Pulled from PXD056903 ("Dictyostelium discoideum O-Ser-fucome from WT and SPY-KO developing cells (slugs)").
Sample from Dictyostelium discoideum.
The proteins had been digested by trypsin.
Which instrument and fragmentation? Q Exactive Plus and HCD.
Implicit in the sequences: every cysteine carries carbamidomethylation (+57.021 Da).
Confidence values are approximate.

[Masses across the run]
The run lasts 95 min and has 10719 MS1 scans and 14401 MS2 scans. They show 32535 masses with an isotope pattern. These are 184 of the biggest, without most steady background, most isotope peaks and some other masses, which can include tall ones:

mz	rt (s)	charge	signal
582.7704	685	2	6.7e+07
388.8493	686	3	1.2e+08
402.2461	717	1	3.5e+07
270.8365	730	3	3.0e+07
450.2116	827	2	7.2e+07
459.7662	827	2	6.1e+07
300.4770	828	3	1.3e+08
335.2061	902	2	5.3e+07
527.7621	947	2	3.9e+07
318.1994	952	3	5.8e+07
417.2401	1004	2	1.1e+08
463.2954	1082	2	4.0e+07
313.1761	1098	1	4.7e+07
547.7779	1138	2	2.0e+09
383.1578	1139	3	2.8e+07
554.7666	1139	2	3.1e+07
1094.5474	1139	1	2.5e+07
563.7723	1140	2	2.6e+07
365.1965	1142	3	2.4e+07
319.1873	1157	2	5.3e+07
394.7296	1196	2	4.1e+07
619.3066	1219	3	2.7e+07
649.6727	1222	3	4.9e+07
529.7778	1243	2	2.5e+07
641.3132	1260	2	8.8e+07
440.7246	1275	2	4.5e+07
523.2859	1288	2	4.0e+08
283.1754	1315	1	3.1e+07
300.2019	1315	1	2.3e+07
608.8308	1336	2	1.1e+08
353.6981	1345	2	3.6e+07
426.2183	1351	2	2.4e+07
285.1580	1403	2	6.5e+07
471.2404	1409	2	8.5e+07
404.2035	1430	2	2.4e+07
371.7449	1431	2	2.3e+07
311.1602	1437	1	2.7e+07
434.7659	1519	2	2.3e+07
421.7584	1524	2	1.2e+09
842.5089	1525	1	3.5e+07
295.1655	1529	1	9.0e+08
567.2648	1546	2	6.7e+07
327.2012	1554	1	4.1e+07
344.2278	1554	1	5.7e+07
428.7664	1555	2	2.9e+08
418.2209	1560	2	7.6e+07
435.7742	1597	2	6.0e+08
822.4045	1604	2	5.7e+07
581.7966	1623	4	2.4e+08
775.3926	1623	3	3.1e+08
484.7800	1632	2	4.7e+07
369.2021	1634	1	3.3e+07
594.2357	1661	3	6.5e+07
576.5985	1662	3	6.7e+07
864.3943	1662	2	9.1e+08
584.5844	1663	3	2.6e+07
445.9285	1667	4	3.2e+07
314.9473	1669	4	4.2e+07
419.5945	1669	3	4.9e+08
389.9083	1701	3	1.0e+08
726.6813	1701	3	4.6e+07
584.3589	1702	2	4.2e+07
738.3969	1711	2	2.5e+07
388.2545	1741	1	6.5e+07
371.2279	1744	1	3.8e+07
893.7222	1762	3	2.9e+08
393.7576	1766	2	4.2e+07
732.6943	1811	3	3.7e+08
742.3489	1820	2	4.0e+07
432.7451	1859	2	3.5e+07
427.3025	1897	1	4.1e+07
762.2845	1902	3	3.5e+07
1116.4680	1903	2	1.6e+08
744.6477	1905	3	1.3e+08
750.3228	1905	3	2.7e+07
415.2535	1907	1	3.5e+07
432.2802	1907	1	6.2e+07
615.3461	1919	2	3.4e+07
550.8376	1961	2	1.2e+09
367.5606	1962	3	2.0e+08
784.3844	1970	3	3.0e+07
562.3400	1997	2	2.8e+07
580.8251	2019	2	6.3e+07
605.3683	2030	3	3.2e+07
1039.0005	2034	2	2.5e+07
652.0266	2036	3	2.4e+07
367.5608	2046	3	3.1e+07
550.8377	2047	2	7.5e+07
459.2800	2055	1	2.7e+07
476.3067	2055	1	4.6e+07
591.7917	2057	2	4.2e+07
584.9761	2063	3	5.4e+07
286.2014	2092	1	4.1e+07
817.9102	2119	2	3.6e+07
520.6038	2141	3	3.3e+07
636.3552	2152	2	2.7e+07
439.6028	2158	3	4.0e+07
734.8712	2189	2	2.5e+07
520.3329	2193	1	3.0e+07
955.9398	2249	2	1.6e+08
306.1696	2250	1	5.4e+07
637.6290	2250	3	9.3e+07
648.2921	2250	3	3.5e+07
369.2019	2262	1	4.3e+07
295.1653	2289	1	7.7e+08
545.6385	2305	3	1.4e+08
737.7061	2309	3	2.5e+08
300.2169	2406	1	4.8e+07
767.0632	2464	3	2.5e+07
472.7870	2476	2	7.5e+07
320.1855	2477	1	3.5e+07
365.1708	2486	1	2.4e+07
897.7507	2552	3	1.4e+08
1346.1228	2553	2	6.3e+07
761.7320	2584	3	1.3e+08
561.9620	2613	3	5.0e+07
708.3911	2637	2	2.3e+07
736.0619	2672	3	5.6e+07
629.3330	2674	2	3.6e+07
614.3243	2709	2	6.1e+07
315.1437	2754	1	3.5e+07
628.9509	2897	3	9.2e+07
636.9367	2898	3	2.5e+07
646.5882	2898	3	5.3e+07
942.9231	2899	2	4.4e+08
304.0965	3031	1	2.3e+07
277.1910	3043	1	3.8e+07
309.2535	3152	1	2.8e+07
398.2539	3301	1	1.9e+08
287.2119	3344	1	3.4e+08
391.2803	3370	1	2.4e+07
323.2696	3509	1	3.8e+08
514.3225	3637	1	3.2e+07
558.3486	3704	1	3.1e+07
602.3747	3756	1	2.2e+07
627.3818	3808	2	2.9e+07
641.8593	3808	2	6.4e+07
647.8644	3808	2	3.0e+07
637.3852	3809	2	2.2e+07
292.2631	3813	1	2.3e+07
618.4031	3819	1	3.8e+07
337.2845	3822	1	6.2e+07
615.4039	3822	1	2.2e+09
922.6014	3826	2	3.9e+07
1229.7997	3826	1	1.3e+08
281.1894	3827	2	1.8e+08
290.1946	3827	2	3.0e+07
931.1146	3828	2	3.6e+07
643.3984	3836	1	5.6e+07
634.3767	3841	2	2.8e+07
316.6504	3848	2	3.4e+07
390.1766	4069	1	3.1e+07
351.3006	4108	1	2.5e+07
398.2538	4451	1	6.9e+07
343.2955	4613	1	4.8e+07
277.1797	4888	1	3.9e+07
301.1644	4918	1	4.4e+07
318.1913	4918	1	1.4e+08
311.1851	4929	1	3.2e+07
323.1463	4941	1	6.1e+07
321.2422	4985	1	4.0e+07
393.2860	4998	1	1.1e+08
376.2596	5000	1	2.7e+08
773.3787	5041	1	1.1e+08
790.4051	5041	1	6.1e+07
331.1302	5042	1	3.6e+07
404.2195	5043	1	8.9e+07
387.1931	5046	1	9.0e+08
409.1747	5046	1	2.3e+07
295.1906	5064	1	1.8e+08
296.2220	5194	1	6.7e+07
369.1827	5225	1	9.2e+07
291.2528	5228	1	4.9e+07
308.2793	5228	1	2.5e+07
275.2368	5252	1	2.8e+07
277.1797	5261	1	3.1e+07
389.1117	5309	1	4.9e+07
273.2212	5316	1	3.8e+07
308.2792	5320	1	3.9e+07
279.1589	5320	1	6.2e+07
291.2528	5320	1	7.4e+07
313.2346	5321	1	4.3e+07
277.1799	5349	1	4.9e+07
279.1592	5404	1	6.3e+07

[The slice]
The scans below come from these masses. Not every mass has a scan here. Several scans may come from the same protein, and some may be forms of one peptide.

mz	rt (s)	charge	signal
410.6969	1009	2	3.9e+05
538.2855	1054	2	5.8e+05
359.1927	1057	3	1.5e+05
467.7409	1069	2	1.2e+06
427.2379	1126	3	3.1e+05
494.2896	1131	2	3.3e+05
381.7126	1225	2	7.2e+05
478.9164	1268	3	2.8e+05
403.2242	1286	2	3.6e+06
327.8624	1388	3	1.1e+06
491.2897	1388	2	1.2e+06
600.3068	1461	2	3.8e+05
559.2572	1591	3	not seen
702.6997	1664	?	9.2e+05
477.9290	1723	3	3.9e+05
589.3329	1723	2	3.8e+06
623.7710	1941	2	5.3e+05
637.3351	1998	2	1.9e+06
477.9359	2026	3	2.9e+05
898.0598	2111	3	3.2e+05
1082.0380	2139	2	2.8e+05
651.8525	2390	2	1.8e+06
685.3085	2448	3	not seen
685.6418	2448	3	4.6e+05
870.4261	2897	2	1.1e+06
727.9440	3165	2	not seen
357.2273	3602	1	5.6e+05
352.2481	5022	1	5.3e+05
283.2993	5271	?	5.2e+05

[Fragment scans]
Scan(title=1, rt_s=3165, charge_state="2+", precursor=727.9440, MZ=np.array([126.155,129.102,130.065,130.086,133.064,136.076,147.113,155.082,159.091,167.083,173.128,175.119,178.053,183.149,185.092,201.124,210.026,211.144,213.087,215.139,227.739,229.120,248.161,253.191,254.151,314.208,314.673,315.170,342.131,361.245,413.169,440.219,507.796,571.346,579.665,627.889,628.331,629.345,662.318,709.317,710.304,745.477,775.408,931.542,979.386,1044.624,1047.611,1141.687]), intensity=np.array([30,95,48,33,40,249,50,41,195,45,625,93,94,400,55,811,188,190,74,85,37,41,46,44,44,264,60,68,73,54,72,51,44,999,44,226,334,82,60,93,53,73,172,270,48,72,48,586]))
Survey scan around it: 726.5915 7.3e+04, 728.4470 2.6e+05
Peak assignments:
147.113  y1
248.161  y2
361.245  y3
745.477  y7
931.542  y9
1044.624  y10
1141.687  y11
571.346  y11^2
627.889  y12^2
201.124  b2
314.208  b3
129.102  y1-H2O
130.086  y1-NH3
173.128  a2
183.149  int. LP-CO
211.144  int. LP
215.139  int. IT
Putative peptide: SLLPIADGITLITK
Match confidence: high, 99%
Alternative assignments: n/a

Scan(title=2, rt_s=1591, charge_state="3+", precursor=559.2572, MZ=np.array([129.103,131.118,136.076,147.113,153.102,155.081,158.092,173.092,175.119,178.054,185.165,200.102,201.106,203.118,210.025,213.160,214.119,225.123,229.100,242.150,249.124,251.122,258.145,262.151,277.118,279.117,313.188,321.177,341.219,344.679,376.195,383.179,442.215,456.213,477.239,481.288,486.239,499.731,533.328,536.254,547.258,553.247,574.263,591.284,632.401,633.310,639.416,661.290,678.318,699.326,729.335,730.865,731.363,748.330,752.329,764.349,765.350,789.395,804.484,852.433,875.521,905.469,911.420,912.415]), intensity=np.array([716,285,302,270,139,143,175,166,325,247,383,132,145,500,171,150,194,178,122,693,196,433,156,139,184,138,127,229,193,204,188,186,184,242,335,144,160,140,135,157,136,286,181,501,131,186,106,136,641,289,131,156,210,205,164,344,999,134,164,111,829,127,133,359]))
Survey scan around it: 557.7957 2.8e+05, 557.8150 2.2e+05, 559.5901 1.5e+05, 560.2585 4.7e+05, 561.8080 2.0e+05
Peak assignments:
175.119  y1
262.151  y2
376.195  y3
477.239  y4
591.284  y5
678.318  y6
765.350  y7
383.179  y7^2
912.415  y8
699.326  y12^2
279.117  b2
536.254  b4
633.310  b5
764.349  b6
911.420  b7
456.213  b7^2
499.731  b8^2
158.092  y1-NH3
574.263  y5-NH3
661.290  y6-NH3
748.330  y7-NH3
251.122  a2
201.106  int. PM-CO
229.100  int. PM
258.145  int. KE
486.239  int. MKEP
Putative peptide: FMKEPMFSSNTNSR
Match confidence: high, 99%
Alternative assignments: n/a

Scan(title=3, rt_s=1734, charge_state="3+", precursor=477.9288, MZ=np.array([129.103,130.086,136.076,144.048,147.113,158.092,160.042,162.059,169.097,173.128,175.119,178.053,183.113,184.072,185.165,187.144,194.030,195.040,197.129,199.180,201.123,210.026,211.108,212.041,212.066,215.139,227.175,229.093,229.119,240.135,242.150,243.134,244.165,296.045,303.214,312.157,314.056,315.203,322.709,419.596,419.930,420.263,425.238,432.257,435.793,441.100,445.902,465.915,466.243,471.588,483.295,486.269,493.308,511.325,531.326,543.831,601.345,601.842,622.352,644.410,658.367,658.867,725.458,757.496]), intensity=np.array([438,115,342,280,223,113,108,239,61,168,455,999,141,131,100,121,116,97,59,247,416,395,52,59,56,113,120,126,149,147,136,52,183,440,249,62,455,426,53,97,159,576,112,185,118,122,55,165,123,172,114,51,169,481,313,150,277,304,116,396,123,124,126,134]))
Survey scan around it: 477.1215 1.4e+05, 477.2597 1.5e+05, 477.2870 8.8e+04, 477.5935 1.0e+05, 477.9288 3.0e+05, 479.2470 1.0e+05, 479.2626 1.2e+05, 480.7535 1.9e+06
Peak assignments:
175.119  y1
303.214  y2
432.257  y3
531.326  y4
644.410  y5
322.709  y5^2
757.496  y6
435.793  y7^2
493.308  y8^2
543.831  y9^2
601.345  y10^2
658.367  y11^2
229.093  b2
158.092  y1-NH3
212.066  b2-NH3
471.588  precursor-NH3^3
601.842  y10^2 iso1
658.867  y11^2 iso1
Putative peptide: NNDTDLLIVEKR as its M+2 isotope
Match confidence: high, 99%
Alternative assignments: n/a

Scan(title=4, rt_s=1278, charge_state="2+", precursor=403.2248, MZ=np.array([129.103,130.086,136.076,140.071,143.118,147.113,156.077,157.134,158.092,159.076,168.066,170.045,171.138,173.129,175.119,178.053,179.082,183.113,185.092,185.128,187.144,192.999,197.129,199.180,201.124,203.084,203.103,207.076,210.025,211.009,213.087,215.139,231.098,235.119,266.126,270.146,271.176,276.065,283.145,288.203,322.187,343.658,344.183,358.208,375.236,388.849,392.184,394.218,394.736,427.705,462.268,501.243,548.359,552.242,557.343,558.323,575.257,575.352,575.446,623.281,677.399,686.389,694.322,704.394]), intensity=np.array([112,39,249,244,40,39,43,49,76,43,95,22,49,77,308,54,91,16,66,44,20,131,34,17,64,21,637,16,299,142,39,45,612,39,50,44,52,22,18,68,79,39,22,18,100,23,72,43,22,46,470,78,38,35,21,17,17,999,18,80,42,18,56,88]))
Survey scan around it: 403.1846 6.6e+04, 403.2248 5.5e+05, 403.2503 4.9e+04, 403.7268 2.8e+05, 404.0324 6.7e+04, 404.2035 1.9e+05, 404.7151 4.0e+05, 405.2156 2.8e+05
Peak assignments:
175.119  y1
288.203  y2
375.236  y3
462.268  y4
575.352  y5
704.394  y6
231.098  b2
344.183  b3
158.092  y1-NH3
271.176  y2-NH3
358.208  y3-NH3
557.343  y5-H2O
558.323  y5-NH3
686.389  y6-H2O
213.087  b2-H2O
203.103  a2
394.218  precursor-H2O^2
173.129  int. LS-CO
183.113  int. LS-H2O
201.124  int. LS
Putative peptide: TELSSLR
Match confidence: high, 99%
Alternative assignments: n/a

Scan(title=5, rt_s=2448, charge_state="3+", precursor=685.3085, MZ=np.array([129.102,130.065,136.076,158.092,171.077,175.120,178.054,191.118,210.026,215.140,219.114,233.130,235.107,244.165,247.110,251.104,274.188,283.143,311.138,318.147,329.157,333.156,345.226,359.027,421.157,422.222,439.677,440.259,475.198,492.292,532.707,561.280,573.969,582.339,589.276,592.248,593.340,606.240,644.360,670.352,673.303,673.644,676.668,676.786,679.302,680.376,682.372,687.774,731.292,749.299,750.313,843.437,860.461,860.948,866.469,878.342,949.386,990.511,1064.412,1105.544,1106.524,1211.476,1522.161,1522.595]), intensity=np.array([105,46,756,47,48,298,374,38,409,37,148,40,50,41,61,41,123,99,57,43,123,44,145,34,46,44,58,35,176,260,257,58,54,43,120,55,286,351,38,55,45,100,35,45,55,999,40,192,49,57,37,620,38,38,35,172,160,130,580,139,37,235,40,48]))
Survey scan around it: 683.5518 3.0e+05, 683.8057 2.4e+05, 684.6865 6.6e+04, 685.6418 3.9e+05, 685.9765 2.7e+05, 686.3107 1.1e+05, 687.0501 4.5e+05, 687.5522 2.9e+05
Peak assignments:
175.120  y1
274.188  y2
345.226  y3
492.292  y4
593.340  y5
680.376  y6
843.437  y7
422.222  y7^2
990.511  y8
1105.544  y9
329.157  b3
589.276  b5
749.299  b6
878.342  b7
439.677  b7^2
949.386  b8
475.198  b8^2
1064.412  b9
532.707  b9^2
1211.476  b10
606.240  b10^2
687.774  b11^2
731.292  b12^2
158.092  y1-NH3
561.280  a5
679.302  precursor-H2O^3
191.118  int. FA-CO
219.114  int. FA
251.104  int. YS
283.143  int. FY-CO
311.138  int. FY
421.157  int. PYC
136.076  Y immonium
Putative peptide: DGRPYCEADFYSTFAVR
Match confidence: high, 99%
Alternative assignments: n/a

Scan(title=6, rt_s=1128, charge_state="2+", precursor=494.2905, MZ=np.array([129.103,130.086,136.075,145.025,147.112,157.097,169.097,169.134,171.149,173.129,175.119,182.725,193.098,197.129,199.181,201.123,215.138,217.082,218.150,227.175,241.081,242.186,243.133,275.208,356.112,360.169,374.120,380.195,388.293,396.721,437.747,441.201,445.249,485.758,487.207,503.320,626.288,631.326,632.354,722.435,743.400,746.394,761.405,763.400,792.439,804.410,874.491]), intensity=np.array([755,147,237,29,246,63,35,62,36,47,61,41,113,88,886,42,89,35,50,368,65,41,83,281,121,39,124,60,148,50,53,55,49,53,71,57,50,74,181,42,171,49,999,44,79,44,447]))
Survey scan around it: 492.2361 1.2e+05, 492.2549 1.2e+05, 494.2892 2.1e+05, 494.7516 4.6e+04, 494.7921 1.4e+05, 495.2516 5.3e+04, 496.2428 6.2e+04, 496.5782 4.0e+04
Peak assignments:
147.112  y1
275.208  y2
388.293  y3
503.320  y4
632.354  y5
761.405  y6
874.491  y7
437.747  y7^2
227.175  b2
129.103  y1-H2O
130.086  y1-NH3
743.400  y6-H2O
199.181  a2
215.138  int. LE-CO
242.186  int. IK
243.133  int. LE
356.112  int. EED-H2O
374.120  int. EED
487.207  int. LEED
Putative peptide: ILEEDIKK
Match confidence: high, 99%
Alternative assignments: n/a

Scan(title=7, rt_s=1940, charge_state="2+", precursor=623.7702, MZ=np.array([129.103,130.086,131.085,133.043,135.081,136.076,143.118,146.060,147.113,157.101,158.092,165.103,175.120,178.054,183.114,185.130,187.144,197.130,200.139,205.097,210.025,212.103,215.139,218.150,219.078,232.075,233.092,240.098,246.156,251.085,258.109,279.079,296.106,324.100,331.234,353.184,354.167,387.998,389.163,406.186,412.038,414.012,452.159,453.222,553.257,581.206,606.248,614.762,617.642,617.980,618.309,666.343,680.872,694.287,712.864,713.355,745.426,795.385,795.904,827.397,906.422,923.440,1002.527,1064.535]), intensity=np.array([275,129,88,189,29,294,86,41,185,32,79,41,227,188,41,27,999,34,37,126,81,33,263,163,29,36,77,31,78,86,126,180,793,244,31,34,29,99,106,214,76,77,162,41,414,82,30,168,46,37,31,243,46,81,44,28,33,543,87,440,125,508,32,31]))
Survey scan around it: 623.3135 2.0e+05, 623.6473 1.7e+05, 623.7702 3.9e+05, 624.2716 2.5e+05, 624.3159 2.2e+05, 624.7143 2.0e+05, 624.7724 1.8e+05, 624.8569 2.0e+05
Peak assignments:
175.120  y1
246.156  y2
406.186  y3
553.257  y4
666.343  y5
795.385  y6
923.440  y7
324.100  b2
452.159  b3
581.206  b4
694.287  b5
158.092  y1-NH3
389.163  y3-NH3
906.422  y7-NH3
453.222  y7-H2O^2
133.043  a1
296.106  a2
614.762  precursor-H2O^2
232.075  int. CA
240.098  int. QE-H2O
258.109  int. QE
136.076  Y immonium
Putative peptide: CYQELFCAR
Match confidence: high, 99%
Alternative assignments: n/a

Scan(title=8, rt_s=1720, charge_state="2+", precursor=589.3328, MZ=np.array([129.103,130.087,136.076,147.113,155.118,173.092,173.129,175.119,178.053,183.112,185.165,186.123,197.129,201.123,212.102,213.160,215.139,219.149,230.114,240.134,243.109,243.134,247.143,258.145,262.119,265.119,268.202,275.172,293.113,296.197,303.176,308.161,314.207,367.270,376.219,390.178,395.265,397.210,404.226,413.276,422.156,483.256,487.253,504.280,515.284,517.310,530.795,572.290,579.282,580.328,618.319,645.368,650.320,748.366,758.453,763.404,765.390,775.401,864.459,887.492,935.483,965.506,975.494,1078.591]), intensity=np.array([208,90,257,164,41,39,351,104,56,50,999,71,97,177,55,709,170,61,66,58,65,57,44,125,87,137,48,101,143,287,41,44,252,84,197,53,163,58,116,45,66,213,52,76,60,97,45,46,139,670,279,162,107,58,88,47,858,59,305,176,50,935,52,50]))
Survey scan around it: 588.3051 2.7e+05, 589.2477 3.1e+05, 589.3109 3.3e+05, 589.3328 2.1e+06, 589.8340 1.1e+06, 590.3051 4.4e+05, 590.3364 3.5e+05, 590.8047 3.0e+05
Peak assignments:
147.113  y1
275.172  y2
376.219  y3
504.280  y4
618.319  y5
765.390  y6
864.459  y7
965.506  y8
483.256  y8^2
1078.591  y9
213.160  b2
314.207  b3
413.276  b4
129.103  y1-H2O
130.087  y1-NH3
258.145  y2-NH3
487.253  y4-NH3
748.366  y6-NH3
530.795  y9-H2O^2
296.197  b3-H2O
395.265  b4-H2O
185.165  a2
580.328  precursor-H2O^2
173.129  int. TV-CO
183.112  int. TV-H2O
197.129  int. LT-H2O
201.123  int. TV
212.102  int. QT-H2O
215.139  int. LT
219.149  int. VF-CO
230.114  int. QT
243.109  int. NQ
247.143  int. VF
262.119  int. FN
390.178  int. FNQ
Putative peptide: VLTVFNQTQK
Match confidence: high, 99%
Alternative assignments: n/a
Another precursor seems to contribute: YEELQITAGR [z=2] - y1 175.119, b2 293.113, y3 303.176, y4 404.226, b3 422.156, y5 517.310, y6 645.368, y7 758.453, y8 887.492

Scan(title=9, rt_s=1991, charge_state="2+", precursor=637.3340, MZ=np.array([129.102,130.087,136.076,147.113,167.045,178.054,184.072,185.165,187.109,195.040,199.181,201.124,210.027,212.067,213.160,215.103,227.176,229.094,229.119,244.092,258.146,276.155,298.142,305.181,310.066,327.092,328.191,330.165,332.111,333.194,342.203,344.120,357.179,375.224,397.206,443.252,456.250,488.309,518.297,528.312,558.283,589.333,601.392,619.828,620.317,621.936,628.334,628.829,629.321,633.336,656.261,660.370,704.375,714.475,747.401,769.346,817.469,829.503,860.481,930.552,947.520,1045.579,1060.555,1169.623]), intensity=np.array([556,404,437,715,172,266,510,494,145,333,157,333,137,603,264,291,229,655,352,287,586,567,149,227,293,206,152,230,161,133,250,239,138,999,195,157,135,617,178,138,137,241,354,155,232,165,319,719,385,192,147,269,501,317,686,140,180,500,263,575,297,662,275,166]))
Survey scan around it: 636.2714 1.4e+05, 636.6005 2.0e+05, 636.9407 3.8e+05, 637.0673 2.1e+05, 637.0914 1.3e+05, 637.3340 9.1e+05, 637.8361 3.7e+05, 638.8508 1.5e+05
Peak assignments:
147.113  y1
276.155  y2
375.224  y3
488.309  y4
601.392  y5
714.475  y6
829.503  y7
930.552  y8
1045.579  y9
229.094  b2
344.120  b3
129.102  y1-H2O
130.087  y1-NH3
258.146  y2-H2O
212.067  b2-NH3
327.092  b3-NH3
628.334  precursor-H2O^2
628.829  precursor-NH3^2
185.165  int. IV-CO
199.181  int. LL-CO
201.124  int. DL-CO
213.160  int. IV
227.176  int. LL
229.119  int. DL
330.165  int. TDL
332.111  int. DTD
342.203  int. DLL
443.252  int. TDLL
Putative peptide: NNDTDLLIVEK
Match confidence: high, 99%
Alternative assignments: n/a

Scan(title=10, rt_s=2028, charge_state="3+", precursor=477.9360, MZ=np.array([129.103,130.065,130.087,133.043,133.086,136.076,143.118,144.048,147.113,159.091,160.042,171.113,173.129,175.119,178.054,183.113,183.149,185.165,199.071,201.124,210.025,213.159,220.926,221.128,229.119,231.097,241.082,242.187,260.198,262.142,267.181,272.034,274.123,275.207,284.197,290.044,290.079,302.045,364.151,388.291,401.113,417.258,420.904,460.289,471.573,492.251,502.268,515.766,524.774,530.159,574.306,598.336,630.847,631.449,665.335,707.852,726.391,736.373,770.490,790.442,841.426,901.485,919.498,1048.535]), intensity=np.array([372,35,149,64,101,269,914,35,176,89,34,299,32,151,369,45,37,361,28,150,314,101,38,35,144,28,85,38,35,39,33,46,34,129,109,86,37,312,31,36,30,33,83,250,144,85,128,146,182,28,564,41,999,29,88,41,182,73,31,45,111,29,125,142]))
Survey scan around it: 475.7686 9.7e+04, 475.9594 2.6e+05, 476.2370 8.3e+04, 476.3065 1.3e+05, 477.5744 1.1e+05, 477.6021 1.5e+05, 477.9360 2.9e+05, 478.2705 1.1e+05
Peak assignments:
147.113  y1
275.207  y2
388.291  y3
790.442  y6
919.498  y7
1048.535  y8
524.774  y8^2
574.306  y9^2
630.847  y10^2
420.904  y10^3
171.113  b2
284.197  b3
129.103  y1-H2O
130.087  y1-NH3
901.485  y7-H2O
515.766  y8-H2O^2
143.118  a2
185.165  int. LV-CO
201.124  int. VE-CO
213.159  int. LV
229.119  int. VE
242.187  int. LK
274.123  int. CI
290.079  int. EC
133.043  C(cam) immonium
Putative peptide: GLLVEEECILKK as its M+1 isotope
Match confidence: high, 99%
Alternative assignments: n/a

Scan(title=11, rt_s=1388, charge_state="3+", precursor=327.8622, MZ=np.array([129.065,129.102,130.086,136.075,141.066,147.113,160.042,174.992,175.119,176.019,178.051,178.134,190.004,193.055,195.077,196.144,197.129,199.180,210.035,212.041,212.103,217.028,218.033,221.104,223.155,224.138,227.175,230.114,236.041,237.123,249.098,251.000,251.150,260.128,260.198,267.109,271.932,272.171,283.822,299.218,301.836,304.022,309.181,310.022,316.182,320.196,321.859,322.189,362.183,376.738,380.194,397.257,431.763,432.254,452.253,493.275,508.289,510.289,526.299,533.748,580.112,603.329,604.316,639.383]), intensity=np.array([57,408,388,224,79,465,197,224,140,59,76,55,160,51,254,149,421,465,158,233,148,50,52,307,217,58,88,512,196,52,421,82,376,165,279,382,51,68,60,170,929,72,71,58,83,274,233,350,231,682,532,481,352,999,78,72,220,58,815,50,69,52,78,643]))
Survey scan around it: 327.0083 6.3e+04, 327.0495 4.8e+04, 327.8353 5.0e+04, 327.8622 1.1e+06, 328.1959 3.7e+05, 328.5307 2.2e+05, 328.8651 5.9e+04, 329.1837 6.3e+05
Peak assignments:
147.113  y1
260.198  y2
397.257  y3
526.299  y4
639.383  y5
320.196  y5^2
376.738  y6^2
230.114  b2
129.102  y1-H2O
130.086  y1-NH3
508.289  y4-H2O
431.763  y7-H2O^2
432.254  y7-NH3^2
212.103  b2-H2O
321.859  precursor-H2O^3
322.189  precursor-NH3^3
199.180  int. LL-CO
223.155  int. HL-CO
227.175  int. LL
249.098  int. EH-H2O
251.150  int. HL
267.109  int. EH
362.183  int. LEH-H2O
380.194  int. LEH
493.275  int. LLEH
Putative peptide: TQLLEHLK
Match confidence: high, 99%
Alternative assignments: n/a

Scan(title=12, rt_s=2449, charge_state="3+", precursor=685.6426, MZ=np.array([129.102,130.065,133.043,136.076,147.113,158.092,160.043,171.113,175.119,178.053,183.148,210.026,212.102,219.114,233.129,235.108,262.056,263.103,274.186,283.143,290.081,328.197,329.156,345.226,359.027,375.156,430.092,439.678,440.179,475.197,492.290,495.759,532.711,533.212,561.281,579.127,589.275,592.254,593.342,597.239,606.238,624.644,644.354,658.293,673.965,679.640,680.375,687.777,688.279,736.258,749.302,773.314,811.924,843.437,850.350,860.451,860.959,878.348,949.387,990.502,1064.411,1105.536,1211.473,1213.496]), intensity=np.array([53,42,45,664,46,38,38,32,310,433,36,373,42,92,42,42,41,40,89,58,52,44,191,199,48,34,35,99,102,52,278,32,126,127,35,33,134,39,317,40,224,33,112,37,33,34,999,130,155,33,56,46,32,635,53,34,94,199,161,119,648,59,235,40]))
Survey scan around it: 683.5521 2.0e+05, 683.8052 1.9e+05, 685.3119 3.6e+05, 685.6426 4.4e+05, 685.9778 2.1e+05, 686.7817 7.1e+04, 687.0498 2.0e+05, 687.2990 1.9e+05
Peak assignments:
175.119  y1
274.186  y2
345.226  y3
492.290  y4
593.342  y5
680.375  y6
843.437  y7
990.502  y8
495.759  y8^2
1105.536  y9
329.156  b3
589.275  b5
749.302  b6
375.156  b6^2
878.348  b7
439.678  b7^2
949.387  b8
475.197  b8^2
1064.411  b9
532.711  b9^2
1211.473  b10
606.238  b10^2
687.777  b11^2
158.092  y1-NH3
328.197  y3-NH3
597.239  b10-H2O^2
561.281  a5
850.350  a7
679.640  precursor-NH3^3
171.113  int. AV
219.114  int. FA
235.108  int. DF-CO
263.103  int. DF
290.081  int. CE
736.258  int. PYCEAD
133.043  C(cam) immonium
136.076  Y immonium
440.179  b7^2 iso1
533.212  b9^2 iso1
688.279  b11^2 iso1
Putative peptide: DGRPYCEADFYSTFAVR as its M+1 isotope
Match confidence: high, 99%
Alternative assignments: n/a

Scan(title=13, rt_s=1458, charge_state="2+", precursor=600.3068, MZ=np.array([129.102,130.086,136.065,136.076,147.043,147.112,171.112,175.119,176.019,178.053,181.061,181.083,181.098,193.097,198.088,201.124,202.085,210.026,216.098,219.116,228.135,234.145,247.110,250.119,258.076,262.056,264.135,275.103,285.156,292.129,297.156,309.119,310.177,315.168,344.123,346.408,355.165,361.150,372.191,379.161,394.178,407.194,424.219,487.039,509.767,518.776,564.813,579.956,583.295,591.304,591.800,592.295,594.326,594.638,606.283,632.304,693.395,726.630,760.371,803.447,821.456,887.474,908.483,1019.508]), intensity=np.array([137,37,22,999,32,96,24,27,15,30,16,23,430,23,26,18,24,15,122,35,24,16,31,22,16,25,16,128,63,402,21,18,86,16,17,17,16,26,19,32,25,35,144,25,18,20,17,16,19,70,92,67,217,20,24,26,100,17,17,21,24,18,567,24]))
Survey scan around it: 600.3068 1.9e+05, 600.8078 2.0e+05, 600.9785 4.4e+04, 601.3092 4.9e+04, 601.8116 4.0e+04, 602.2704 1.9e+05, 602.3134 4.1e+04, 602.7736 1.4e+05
Peak assignments:
147.112  y1
310.177  y2
424.219  y3
594.326  y5
693.395  y6
821.456  y7
908.483  y8
518.776  y9^2
292.129  b2
379.161  b3
606.283  b5
129.102  y1-H2O
130.086  y1-NH3
407.194  y3-NH3
1019.508  y9-NH3
509.767  y9-H2O^2
275.103  b2-NH3
361.150  b3-H2O
264.135  a2
591.304  precursor-H2O^2
591.800  precursor-NH3^2
171.112  int. GI
198.088  int. QS-H2O
216.098  int. QS
228.135  int. QV
285.156  int. QVG
297.156  int. SQV-H2O
315.168  int. SQV
372.191  int. SQVG
136.076  Y immonium
Putative peptide: YQSQVGINYK
Match confidence: high, 99%
Alternative assignments: n/a

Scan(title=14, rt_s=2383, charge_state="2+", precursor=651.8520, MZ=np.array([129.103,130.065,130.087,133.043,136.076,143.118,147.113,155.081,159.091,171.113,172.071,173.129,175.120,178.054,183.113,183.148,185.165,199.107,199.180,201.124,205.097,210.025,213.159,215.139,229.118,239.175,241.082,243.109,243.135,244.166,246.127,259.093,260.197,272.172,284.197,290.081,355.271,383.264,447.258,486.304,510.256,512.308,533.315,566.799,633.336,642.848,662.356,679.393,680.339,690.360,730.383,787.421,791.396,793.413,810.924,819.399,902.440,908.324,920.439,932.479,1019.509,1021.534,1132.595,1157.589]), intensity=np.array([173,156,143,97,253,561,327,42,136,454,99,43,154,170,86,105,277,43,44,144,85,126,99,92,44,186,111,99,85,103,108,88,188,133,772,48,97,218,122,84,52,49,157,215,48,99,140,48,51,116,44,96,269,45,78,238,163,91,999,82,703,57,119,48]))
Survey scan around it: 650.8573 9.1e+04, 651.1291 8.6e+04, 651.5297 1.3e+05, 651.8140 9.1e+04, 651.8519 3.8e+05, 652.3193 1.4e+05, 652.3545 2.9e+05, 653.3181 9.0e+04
Peak assignments:
147.113  y1
260.197  y2
533.315  y4
662.356  y5
791.396  y6
920.439  y7
1019.509  y8
510.256  y8^2
1132.595  y9
566.799  y9^2
171.113  b2
284.197  b3
383.264  b4
512.308  b5
129.103  y1-H2O
130.087  y1-NH3
355.271  y3-H2O
143.118  a2
642.848  precursor-H2O^2
185.165  int. LV-CO
201.124  int. VE-CO
213.159  int. LV
229.118  int. VE
241.082  int. EE-H2O
259.093  int. EE
290.081  int. EC
133.043  C(cam) immonium
Putative peptide: GLLVEEECILK
Match confidence: high, 99%
Alternative assignments: n/a

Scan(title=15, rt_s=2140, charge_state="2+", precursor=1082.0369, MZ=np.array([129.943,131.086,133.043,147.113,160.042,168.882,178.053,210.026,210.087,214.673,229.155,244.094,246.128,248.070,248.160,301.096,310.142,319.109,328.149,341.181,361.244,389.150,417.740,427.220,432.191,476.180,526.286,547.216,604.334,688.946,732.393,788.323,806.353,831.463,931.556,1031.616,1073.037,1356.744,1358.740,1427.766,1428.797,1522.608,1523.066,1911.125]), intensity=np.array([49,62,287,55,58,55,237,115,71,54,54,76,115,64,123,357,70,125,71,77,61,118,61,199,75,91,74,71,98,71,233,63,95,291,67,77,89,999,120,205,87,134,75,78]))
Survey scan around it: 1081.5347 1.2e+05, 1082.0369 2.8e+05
Peak assignments:
147.113  y1
248.160  y2
361.244  y3
604.334  y5
732.393  y6
831.463  y7
1356.744  y12
1427.766  y13
319.109  b3
432.191  b4
547.216  b5
301.096  b3-H2O
788.323  b8-H2O
1073.037  precursor-NH3^2
244.094  int. NE
248.070  int. SC
310.142  int. PTE-H2O
328.149  int. PTE
389.150  int. CID
427.220  int. PTEV
476.180  int. SCID
526.286  int. PTEVV
133.043  C(cam) immonium
Putative peptide: ASCIDSTAPTEVVVQNEITK as its M+1 isotope
Match confidence: high, 99%
Alternative assignments: n/a

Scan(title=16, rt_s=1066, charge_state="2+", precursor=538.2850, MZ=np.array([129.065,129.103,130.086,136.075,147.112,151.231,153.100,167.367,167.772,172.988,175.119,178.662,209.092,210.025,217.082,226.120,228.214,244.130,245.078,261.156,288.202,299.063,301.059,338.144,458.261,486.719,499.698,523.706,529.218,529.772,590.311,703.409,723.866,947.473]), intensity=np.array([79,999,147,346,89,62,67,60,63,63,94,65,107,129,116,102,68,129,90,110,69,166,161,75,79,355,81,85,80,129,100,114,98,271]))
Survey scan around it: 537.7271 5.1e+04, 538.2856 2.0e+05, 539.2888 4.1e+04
Peak assignments:
147.112  y1
261.156  y2
590.311  y5
703.409  y6
947.473  y8
244.130  b2
129.103  y1-H2O
130.086  y1-NH3
226.120  b2-H2O
529.772  precursor-NH3^2
Putative peptide: KDEISELNK
Match confidence: high, 99%
Alternative assignments: n/a

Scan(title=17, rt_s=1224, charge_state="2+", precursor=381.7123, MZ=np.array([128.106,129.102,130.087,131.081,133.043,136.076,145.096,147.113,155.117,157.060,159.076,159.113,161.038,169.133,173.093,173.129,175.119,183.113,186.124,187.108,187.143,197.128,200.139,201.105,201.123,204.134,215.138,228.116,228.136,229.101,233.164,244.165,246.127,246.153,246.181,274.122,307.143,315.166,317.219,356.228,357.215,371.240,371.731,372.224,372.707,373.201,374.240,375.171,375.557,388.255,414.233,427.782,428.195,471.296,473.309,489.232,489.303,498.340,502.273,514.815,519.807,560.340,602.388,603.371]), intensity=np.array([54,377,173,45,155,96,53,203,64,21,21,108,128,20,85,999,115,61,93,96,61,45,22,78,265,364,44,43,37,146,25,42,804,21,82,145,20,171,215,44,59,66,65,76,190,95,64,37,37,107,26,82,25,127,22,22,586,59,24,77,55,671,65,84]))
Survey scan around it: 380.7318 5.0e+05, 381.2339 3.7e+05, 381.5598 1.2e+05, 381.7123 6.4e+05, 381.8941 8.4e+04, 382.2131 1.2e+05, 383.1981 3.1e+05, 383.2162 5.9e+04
Peak assignments:
147.113  y1
204.134  y2
317.219  y3
388.255  y4
489.303  y5
602.388  y6
274.122  b2
375.171  b3
129.102  y1-H2O
130.087  y1-NH3
186.124  y2-H2O
187.108  y2-NH3
471.296  y5-H2O
428.195  b4-H2O
133.043  a1
246.127  a2
372.707  precursor-H2O^2
373.201  precursor-NH3^2
145.096  int. TA-CO
173.093  int. TA
187.143  int. IT-CO
197.128  int. IT-H2O
215.138  int. IT
Putative peptide: CITALGK
Match confidence: high, 99%
Alternative assignments: n/a

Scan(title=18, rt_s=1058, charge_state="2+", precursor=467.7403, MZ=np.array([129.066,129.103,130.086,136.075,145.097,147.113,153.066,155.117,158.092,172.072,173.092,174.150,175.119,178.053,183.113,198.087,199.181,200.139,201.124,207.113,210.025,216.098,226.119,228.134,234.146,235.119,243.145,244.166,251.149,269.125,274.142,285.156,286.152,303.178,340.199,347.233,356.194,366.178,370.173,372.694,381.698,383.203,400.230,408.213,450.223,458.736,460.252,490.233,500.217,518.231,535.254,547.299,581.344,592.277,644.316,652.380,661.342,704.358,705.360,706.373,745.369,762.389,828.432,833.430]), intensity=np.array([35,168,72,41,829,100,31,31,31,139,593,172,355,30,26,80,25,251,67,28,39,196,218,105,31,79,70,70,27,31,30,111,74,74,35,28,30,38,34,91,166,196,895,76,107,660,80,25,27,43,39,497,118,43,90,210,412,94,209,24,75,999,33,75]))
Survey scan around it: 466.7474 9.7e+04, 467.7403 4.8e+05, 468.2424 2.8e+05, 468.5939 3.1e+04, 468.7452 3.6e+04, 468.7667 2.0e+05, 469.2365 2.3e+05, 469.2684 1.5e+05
Peak assignments:
175.119  y1
303.178  y2
400.230  y3
547.299  y4
661.342  y5
762.389  y6
381.698  y6^2
833.430  y7
173.092  b2
274.142  b3
535.254  b5
158.092  y1-NH3
286.152  y2-NH3
383.203  y3-NH3
644.316  y5-NH3
745.369  y6-NH3
372.694  y6-H2O^2
408.213  y7-H2O^2
370.173  b4-H2O
518.231  b5-NH3
145.097  a2
458.736  precursor-H2O^2
198.087  int. TN-H2O
216.098  int. TN
226.119  int. PQ
Putative peptide: TATNFPQR
Match confidence: high, 99%
Alternative assignments: n/a

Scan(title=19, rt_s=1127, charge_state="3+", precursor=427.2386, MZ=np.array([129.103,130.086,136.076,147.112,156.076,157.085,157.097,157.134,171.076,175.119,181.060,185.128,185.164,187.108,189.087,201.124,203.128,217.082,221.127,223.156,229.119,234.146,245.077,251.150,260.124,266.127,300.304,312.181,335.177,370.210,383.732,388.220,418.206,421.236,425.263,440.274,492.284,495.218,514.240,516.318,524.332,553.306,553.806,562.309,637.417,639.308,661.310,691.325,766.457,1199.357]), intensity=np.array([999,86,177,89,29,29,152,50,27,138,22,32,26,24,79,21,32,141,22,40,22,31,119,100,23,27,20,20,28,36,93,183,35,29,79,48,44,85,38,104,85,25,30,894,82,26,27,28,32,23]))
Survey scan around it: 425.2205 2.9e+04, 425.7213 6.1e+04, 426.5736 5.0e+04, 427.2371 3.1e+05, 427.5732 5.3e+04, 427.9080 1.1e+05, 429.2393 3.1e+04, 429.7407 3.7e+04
Peak assignments:
147.112  y1
234.146  y2
388.220  y4
516.318  y5
766.457  y7
383.732  y7^2
440.274  y8^2
562.309  y10^2
157.097  b2
130.086  y1-NH3
370.210  y4-H2O
553.306  y10-H2O^2
129.103  a2
421.236  precursor-H2O^3
217.082  int. DE-CO
223.156  int. IH-CO
245.077  int. DE
251.150  int. IH
495.218  int. DEIH
553.806  y10-H2O^2 iso1
Putative peptide: GVDEIHIKPGSK
Match confidence: high, 99%
Alternative assignments: n/a

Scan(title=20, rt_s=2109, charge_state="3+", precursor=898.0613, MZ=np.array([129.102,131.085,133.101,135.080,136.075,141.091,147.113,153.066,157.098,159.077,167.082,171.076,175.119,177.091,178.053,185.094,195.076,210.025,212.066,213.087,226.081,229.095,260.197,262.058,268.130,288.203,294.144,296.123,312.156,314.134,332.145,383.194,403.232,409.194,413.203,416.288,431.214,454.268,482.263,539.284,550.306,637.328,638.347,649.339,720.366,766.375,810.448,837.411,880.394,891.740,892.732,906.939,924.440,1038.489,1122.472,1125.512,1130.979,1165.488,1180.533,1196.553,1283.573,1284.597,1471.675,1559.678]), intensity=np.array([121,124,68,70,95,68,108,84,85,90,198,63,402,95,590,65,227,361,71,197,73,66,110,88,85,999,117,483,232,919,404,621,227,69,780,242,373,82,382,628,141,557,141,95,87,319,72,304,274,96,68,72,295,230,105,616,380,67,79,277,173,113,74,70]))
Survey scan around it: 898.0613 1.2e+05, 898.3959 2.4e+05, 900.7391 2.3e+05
Peak assignments:
175.119  y1
288.203  y2
403.232  y3
550.306  y4
637.328  y5
766.375  y6
837.411  y7
924.440  y8
1038.489  y9
1125.512  y10
1196.553  y11
1283.573  y12
880.394  y17^2
171.076  b2-H2O
Putative peptide: STTVN[Deamidated]NNEASSSNTSASNSAESFDLR as its M+1 isotope
Match confidence: very low, 25%
Alternative assignments: STTVNN[Deamidated]NEASSSNTSASNSAESFDLR as its M+1 isotope, very low, 25%; STTVNNN[Deamidated]EASSSNTSASNSAESFDLR as its M+1 isotope, very low, 25%; STTVNNNEASSSNTSASNSAESFDLR as its M+2 isotope, very low, 5%

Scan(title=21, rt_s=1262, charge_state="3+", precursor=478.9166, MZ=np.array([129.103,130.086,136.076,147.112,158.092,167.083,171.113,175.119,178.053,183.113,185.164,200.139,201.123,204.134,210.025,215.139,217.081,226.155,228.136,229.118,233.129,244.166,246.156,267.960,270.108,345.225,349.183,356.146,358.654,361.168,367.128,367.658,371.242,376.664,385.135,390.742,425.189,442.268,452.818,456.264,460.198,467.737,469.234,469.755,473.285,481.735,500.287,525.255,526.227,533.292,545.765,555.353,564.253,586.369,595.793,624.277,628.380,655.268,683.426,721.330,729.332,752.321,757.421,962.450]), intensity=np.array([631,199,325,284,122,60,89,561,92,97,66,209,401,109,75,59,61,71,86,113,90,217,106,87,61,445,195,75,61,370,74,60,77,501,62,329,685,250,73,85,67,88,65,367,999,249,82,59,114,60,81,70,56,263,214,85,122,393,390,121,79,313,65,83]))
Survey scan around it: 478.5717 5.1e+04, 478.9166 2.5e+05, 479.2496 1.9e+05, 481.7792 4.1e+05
Peak assignments:
175.119  y1
246.156  y2
345.225  y3
473.285  y4
586.369  y5
683.426  y6
390.742  y7^2
526.227  b5
655.268  b6
752.321  b7
376.664  b7^2
425.189  b8^2
962.450  b9
481.735  b9^2
545.765  b10^2
158.092  y1-NH3
456.264  y4-NH3
367.658  b7-H2O^2
171.113  int. VA
200.139  int. QV-CO
228.136  int. QV
356.146  int. EEP
Putative peptide: TSAHEEPPLQVAR
Match confidence: high, 99%
Alternative assignments: n/a

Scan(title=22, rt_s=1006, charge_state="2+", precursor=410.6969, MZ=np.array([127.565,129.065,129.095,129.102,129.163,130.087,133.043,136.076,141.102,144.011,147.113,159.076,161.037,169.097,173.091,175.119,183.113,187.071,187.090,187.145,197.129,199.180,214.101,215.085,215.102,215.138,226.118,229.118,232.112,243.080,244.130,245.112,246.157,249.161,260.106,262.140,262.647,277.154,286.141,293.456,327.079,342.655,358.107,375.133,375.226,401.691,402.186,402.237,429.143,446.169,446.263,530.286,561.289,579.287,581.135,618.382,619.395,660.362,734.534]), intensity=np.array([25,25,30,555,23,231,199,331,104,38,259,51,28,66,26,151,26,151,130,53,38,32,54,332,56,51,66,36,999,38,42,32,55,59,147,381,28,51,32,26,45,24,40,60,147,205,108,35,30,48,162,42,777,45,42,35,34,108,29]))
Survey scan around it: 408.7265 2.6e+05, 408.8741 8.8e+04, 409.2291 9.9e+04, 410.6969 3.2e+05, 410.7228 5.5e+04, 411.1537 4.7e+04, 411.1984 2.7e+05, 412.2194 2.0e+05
Peak assignments:
147.113  y1
262.140  y2
375.226  y3
446.263  y4
561.289  y5
660.362  y6
260.106  b2
375.133  b3
446.169  b4
129.102  y1-H2O
130.087  y1-NH3
244.130  y2-H2O
245.112  y2-NH3
133.043  a1
232.112  a2
401.691  precursor-H2O^2
402.186  precursor-NH3^2
159.076  int. DA-CO
187.071  int. DA
215.102  int. VD
229.118  int. LD
286.141  int. VDA
Putative peptide: CVDALDK
Match confidence: high, 99%
Alternative assignments: n/a

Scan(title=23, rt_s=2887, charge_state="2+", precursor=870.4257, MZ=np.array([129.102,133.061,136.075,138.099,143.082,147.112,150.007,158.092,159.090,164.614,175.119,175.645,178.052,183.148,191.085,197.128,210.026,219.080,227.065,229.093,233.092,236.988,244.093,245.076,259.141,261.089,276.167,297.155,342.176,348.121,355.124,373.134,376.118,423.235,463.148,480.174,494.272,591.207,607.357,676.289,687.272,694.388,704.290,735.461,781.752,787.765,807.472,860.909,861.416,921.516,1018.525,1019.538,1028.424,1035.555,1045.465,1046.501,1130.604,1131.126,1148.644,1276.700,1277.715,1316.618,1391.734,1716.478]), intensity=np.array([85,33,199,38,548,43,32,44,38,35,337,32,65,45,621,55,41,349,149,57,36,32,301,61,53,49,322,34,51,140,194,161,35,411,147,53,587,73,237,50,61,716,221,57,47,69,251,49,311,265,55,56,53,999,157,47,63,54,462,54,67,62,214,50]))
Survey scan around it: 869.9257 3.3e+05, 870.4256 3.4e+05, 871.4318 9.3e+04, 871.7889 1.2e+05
Peak assignments:
175.119  y1
276.167  y2
423.235  y3
494.272  y4
607.357  y5
694.388  y6
807.472  y7
921.516  y8
1035.555  y9
1148.644  y10
1276.700  y11
1391.734  y12
219.080  b2
348.121  b3
463.148  b4
591.207  b5
704.290  b6
1045.465  b9
1316.618  b12
158.092  y1-NH3
259.141  y2-NH3
1018.525  y9-NH3
687.272  b6-NH3
191.085  a2
861.416  precursor-NH3^2
227.065  int. ED-H2O
229.093  int. NN
244.093  int. DQ
245.076  int. ED
261.089  int. ME
342.176  int. INN
355.124  int. EDQ-H2O
373.134  int. EDQ
376.118  int. MED
Putative peptide: SMEDQINNLSLAFTR as its M+1 isotope
Match confidence: high, 99%
Alternative assignments: n/a

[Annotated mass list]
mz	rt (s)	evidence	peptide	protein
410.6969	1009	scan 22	CVDALDK	paxB
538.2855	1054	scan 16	KDEISELNK	Uncharacterized protein (Q55H11)
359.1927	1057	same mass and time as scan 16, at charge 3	KDEISELNK	Uncharacterized protein (Q55H11)
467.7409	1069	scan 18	TATNFPQR	rpl35
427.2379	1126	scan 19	GVDEIHIKPGSK	fbl
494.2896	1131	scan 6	ILEEDIKK	psmC2
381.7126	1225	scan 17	CITALGK	paxB
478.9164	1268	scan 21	TSAHEEPPLQVAR	psmC2
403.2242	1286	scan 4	TELSSLR	rpl35
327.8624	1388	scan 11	TQLLEHLK	rpl35
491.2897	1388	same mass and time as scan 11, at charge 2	TQLLEHLK	rpl35
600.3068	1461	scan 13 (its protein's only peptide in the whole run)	YQSQVGINYK	Arf GTPase activating protein (Q54DK9) (rests on one peptide)
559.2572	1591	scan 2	FMKEPMFSSNTNSR	Uncharacterized protein (Q55H11)
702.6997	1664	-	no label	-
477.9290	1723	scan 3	NNDTDLLIVEKR as its M+2 isotope	Uncharacterized protein (Q55H11)
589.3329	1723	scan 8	VLTVFNQTQK	rpl35
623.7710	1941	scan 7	CYQELFCAR	paxB
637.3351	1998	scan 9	NNDTDLLIVEK	Uncharacterized protein (Q55H11)
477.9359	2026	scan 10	GLLVEEECILKK as its M+1 isotope	Uncharacterized protein (Q55H11)
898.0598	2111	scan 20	STTVN[Deamidated]NNEASSSNTSASNSAESFDLR as its M+1 isotope (uncertain)	a variant or close relative of Uncharacterized protein (Q55H11)
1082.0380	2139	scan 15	ASCIDSTAPTEVVVQNEITK as its M+1 isotope	fbl
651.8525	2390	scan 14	GLLVEEECILK	Uncharacterized protein (Q55H11)
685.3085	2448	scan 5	DGRPYCEADFYSTFAVR	paxB
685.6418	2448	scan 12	DGRPYCEADFYSTFAVR as its M+1 isotope	paxB
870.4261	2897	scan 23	SMEDQINNLSLAFTR as its M+1 isotope	Uncharacterized protein (Q55H11)
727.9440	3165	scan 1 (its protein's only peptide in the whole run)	SLLPIADGITLITK	omt6 (rests on one peptide)
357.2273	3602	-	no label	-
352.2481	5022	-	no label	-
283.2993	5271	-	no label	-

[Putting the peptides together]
- Scans 2, 3, 9, 10, 14, 16, 20 and 23: 8 peptides of Uncharacterized protein (DDB_G0267292, Q55H11) or of its close relatives.
- Scans 4, 8, 11 and 18: 4 peptides of Large ribosomal subunit protein uL29 (rpl35, Q54J23). These scans cover residues 16-23, 27-33, 58-67 and 113-120 of its 126 residues.
- Scans 5, 7, 12, 17 and 22: 4 peptides of Paxillin-B (paxB, Q8MML5). These scans cover residues 386-394, 406-412, 437-453 and 524-530 of its 569 residues.
- Scans 6 and 21: 2 peptides of 26S proteasome regulatory subunit 7 (psmC2, Q86JA1). These scans cover residues 42-49 and 80-92 of its 428 residues.
- Scans 15 and 19: 2 peptides of rRNA 2'-O-methyltransferase fibrillarin (fbl, Q55CW0). These scans cover residues 163-174 and 278-297 of its 334 residues.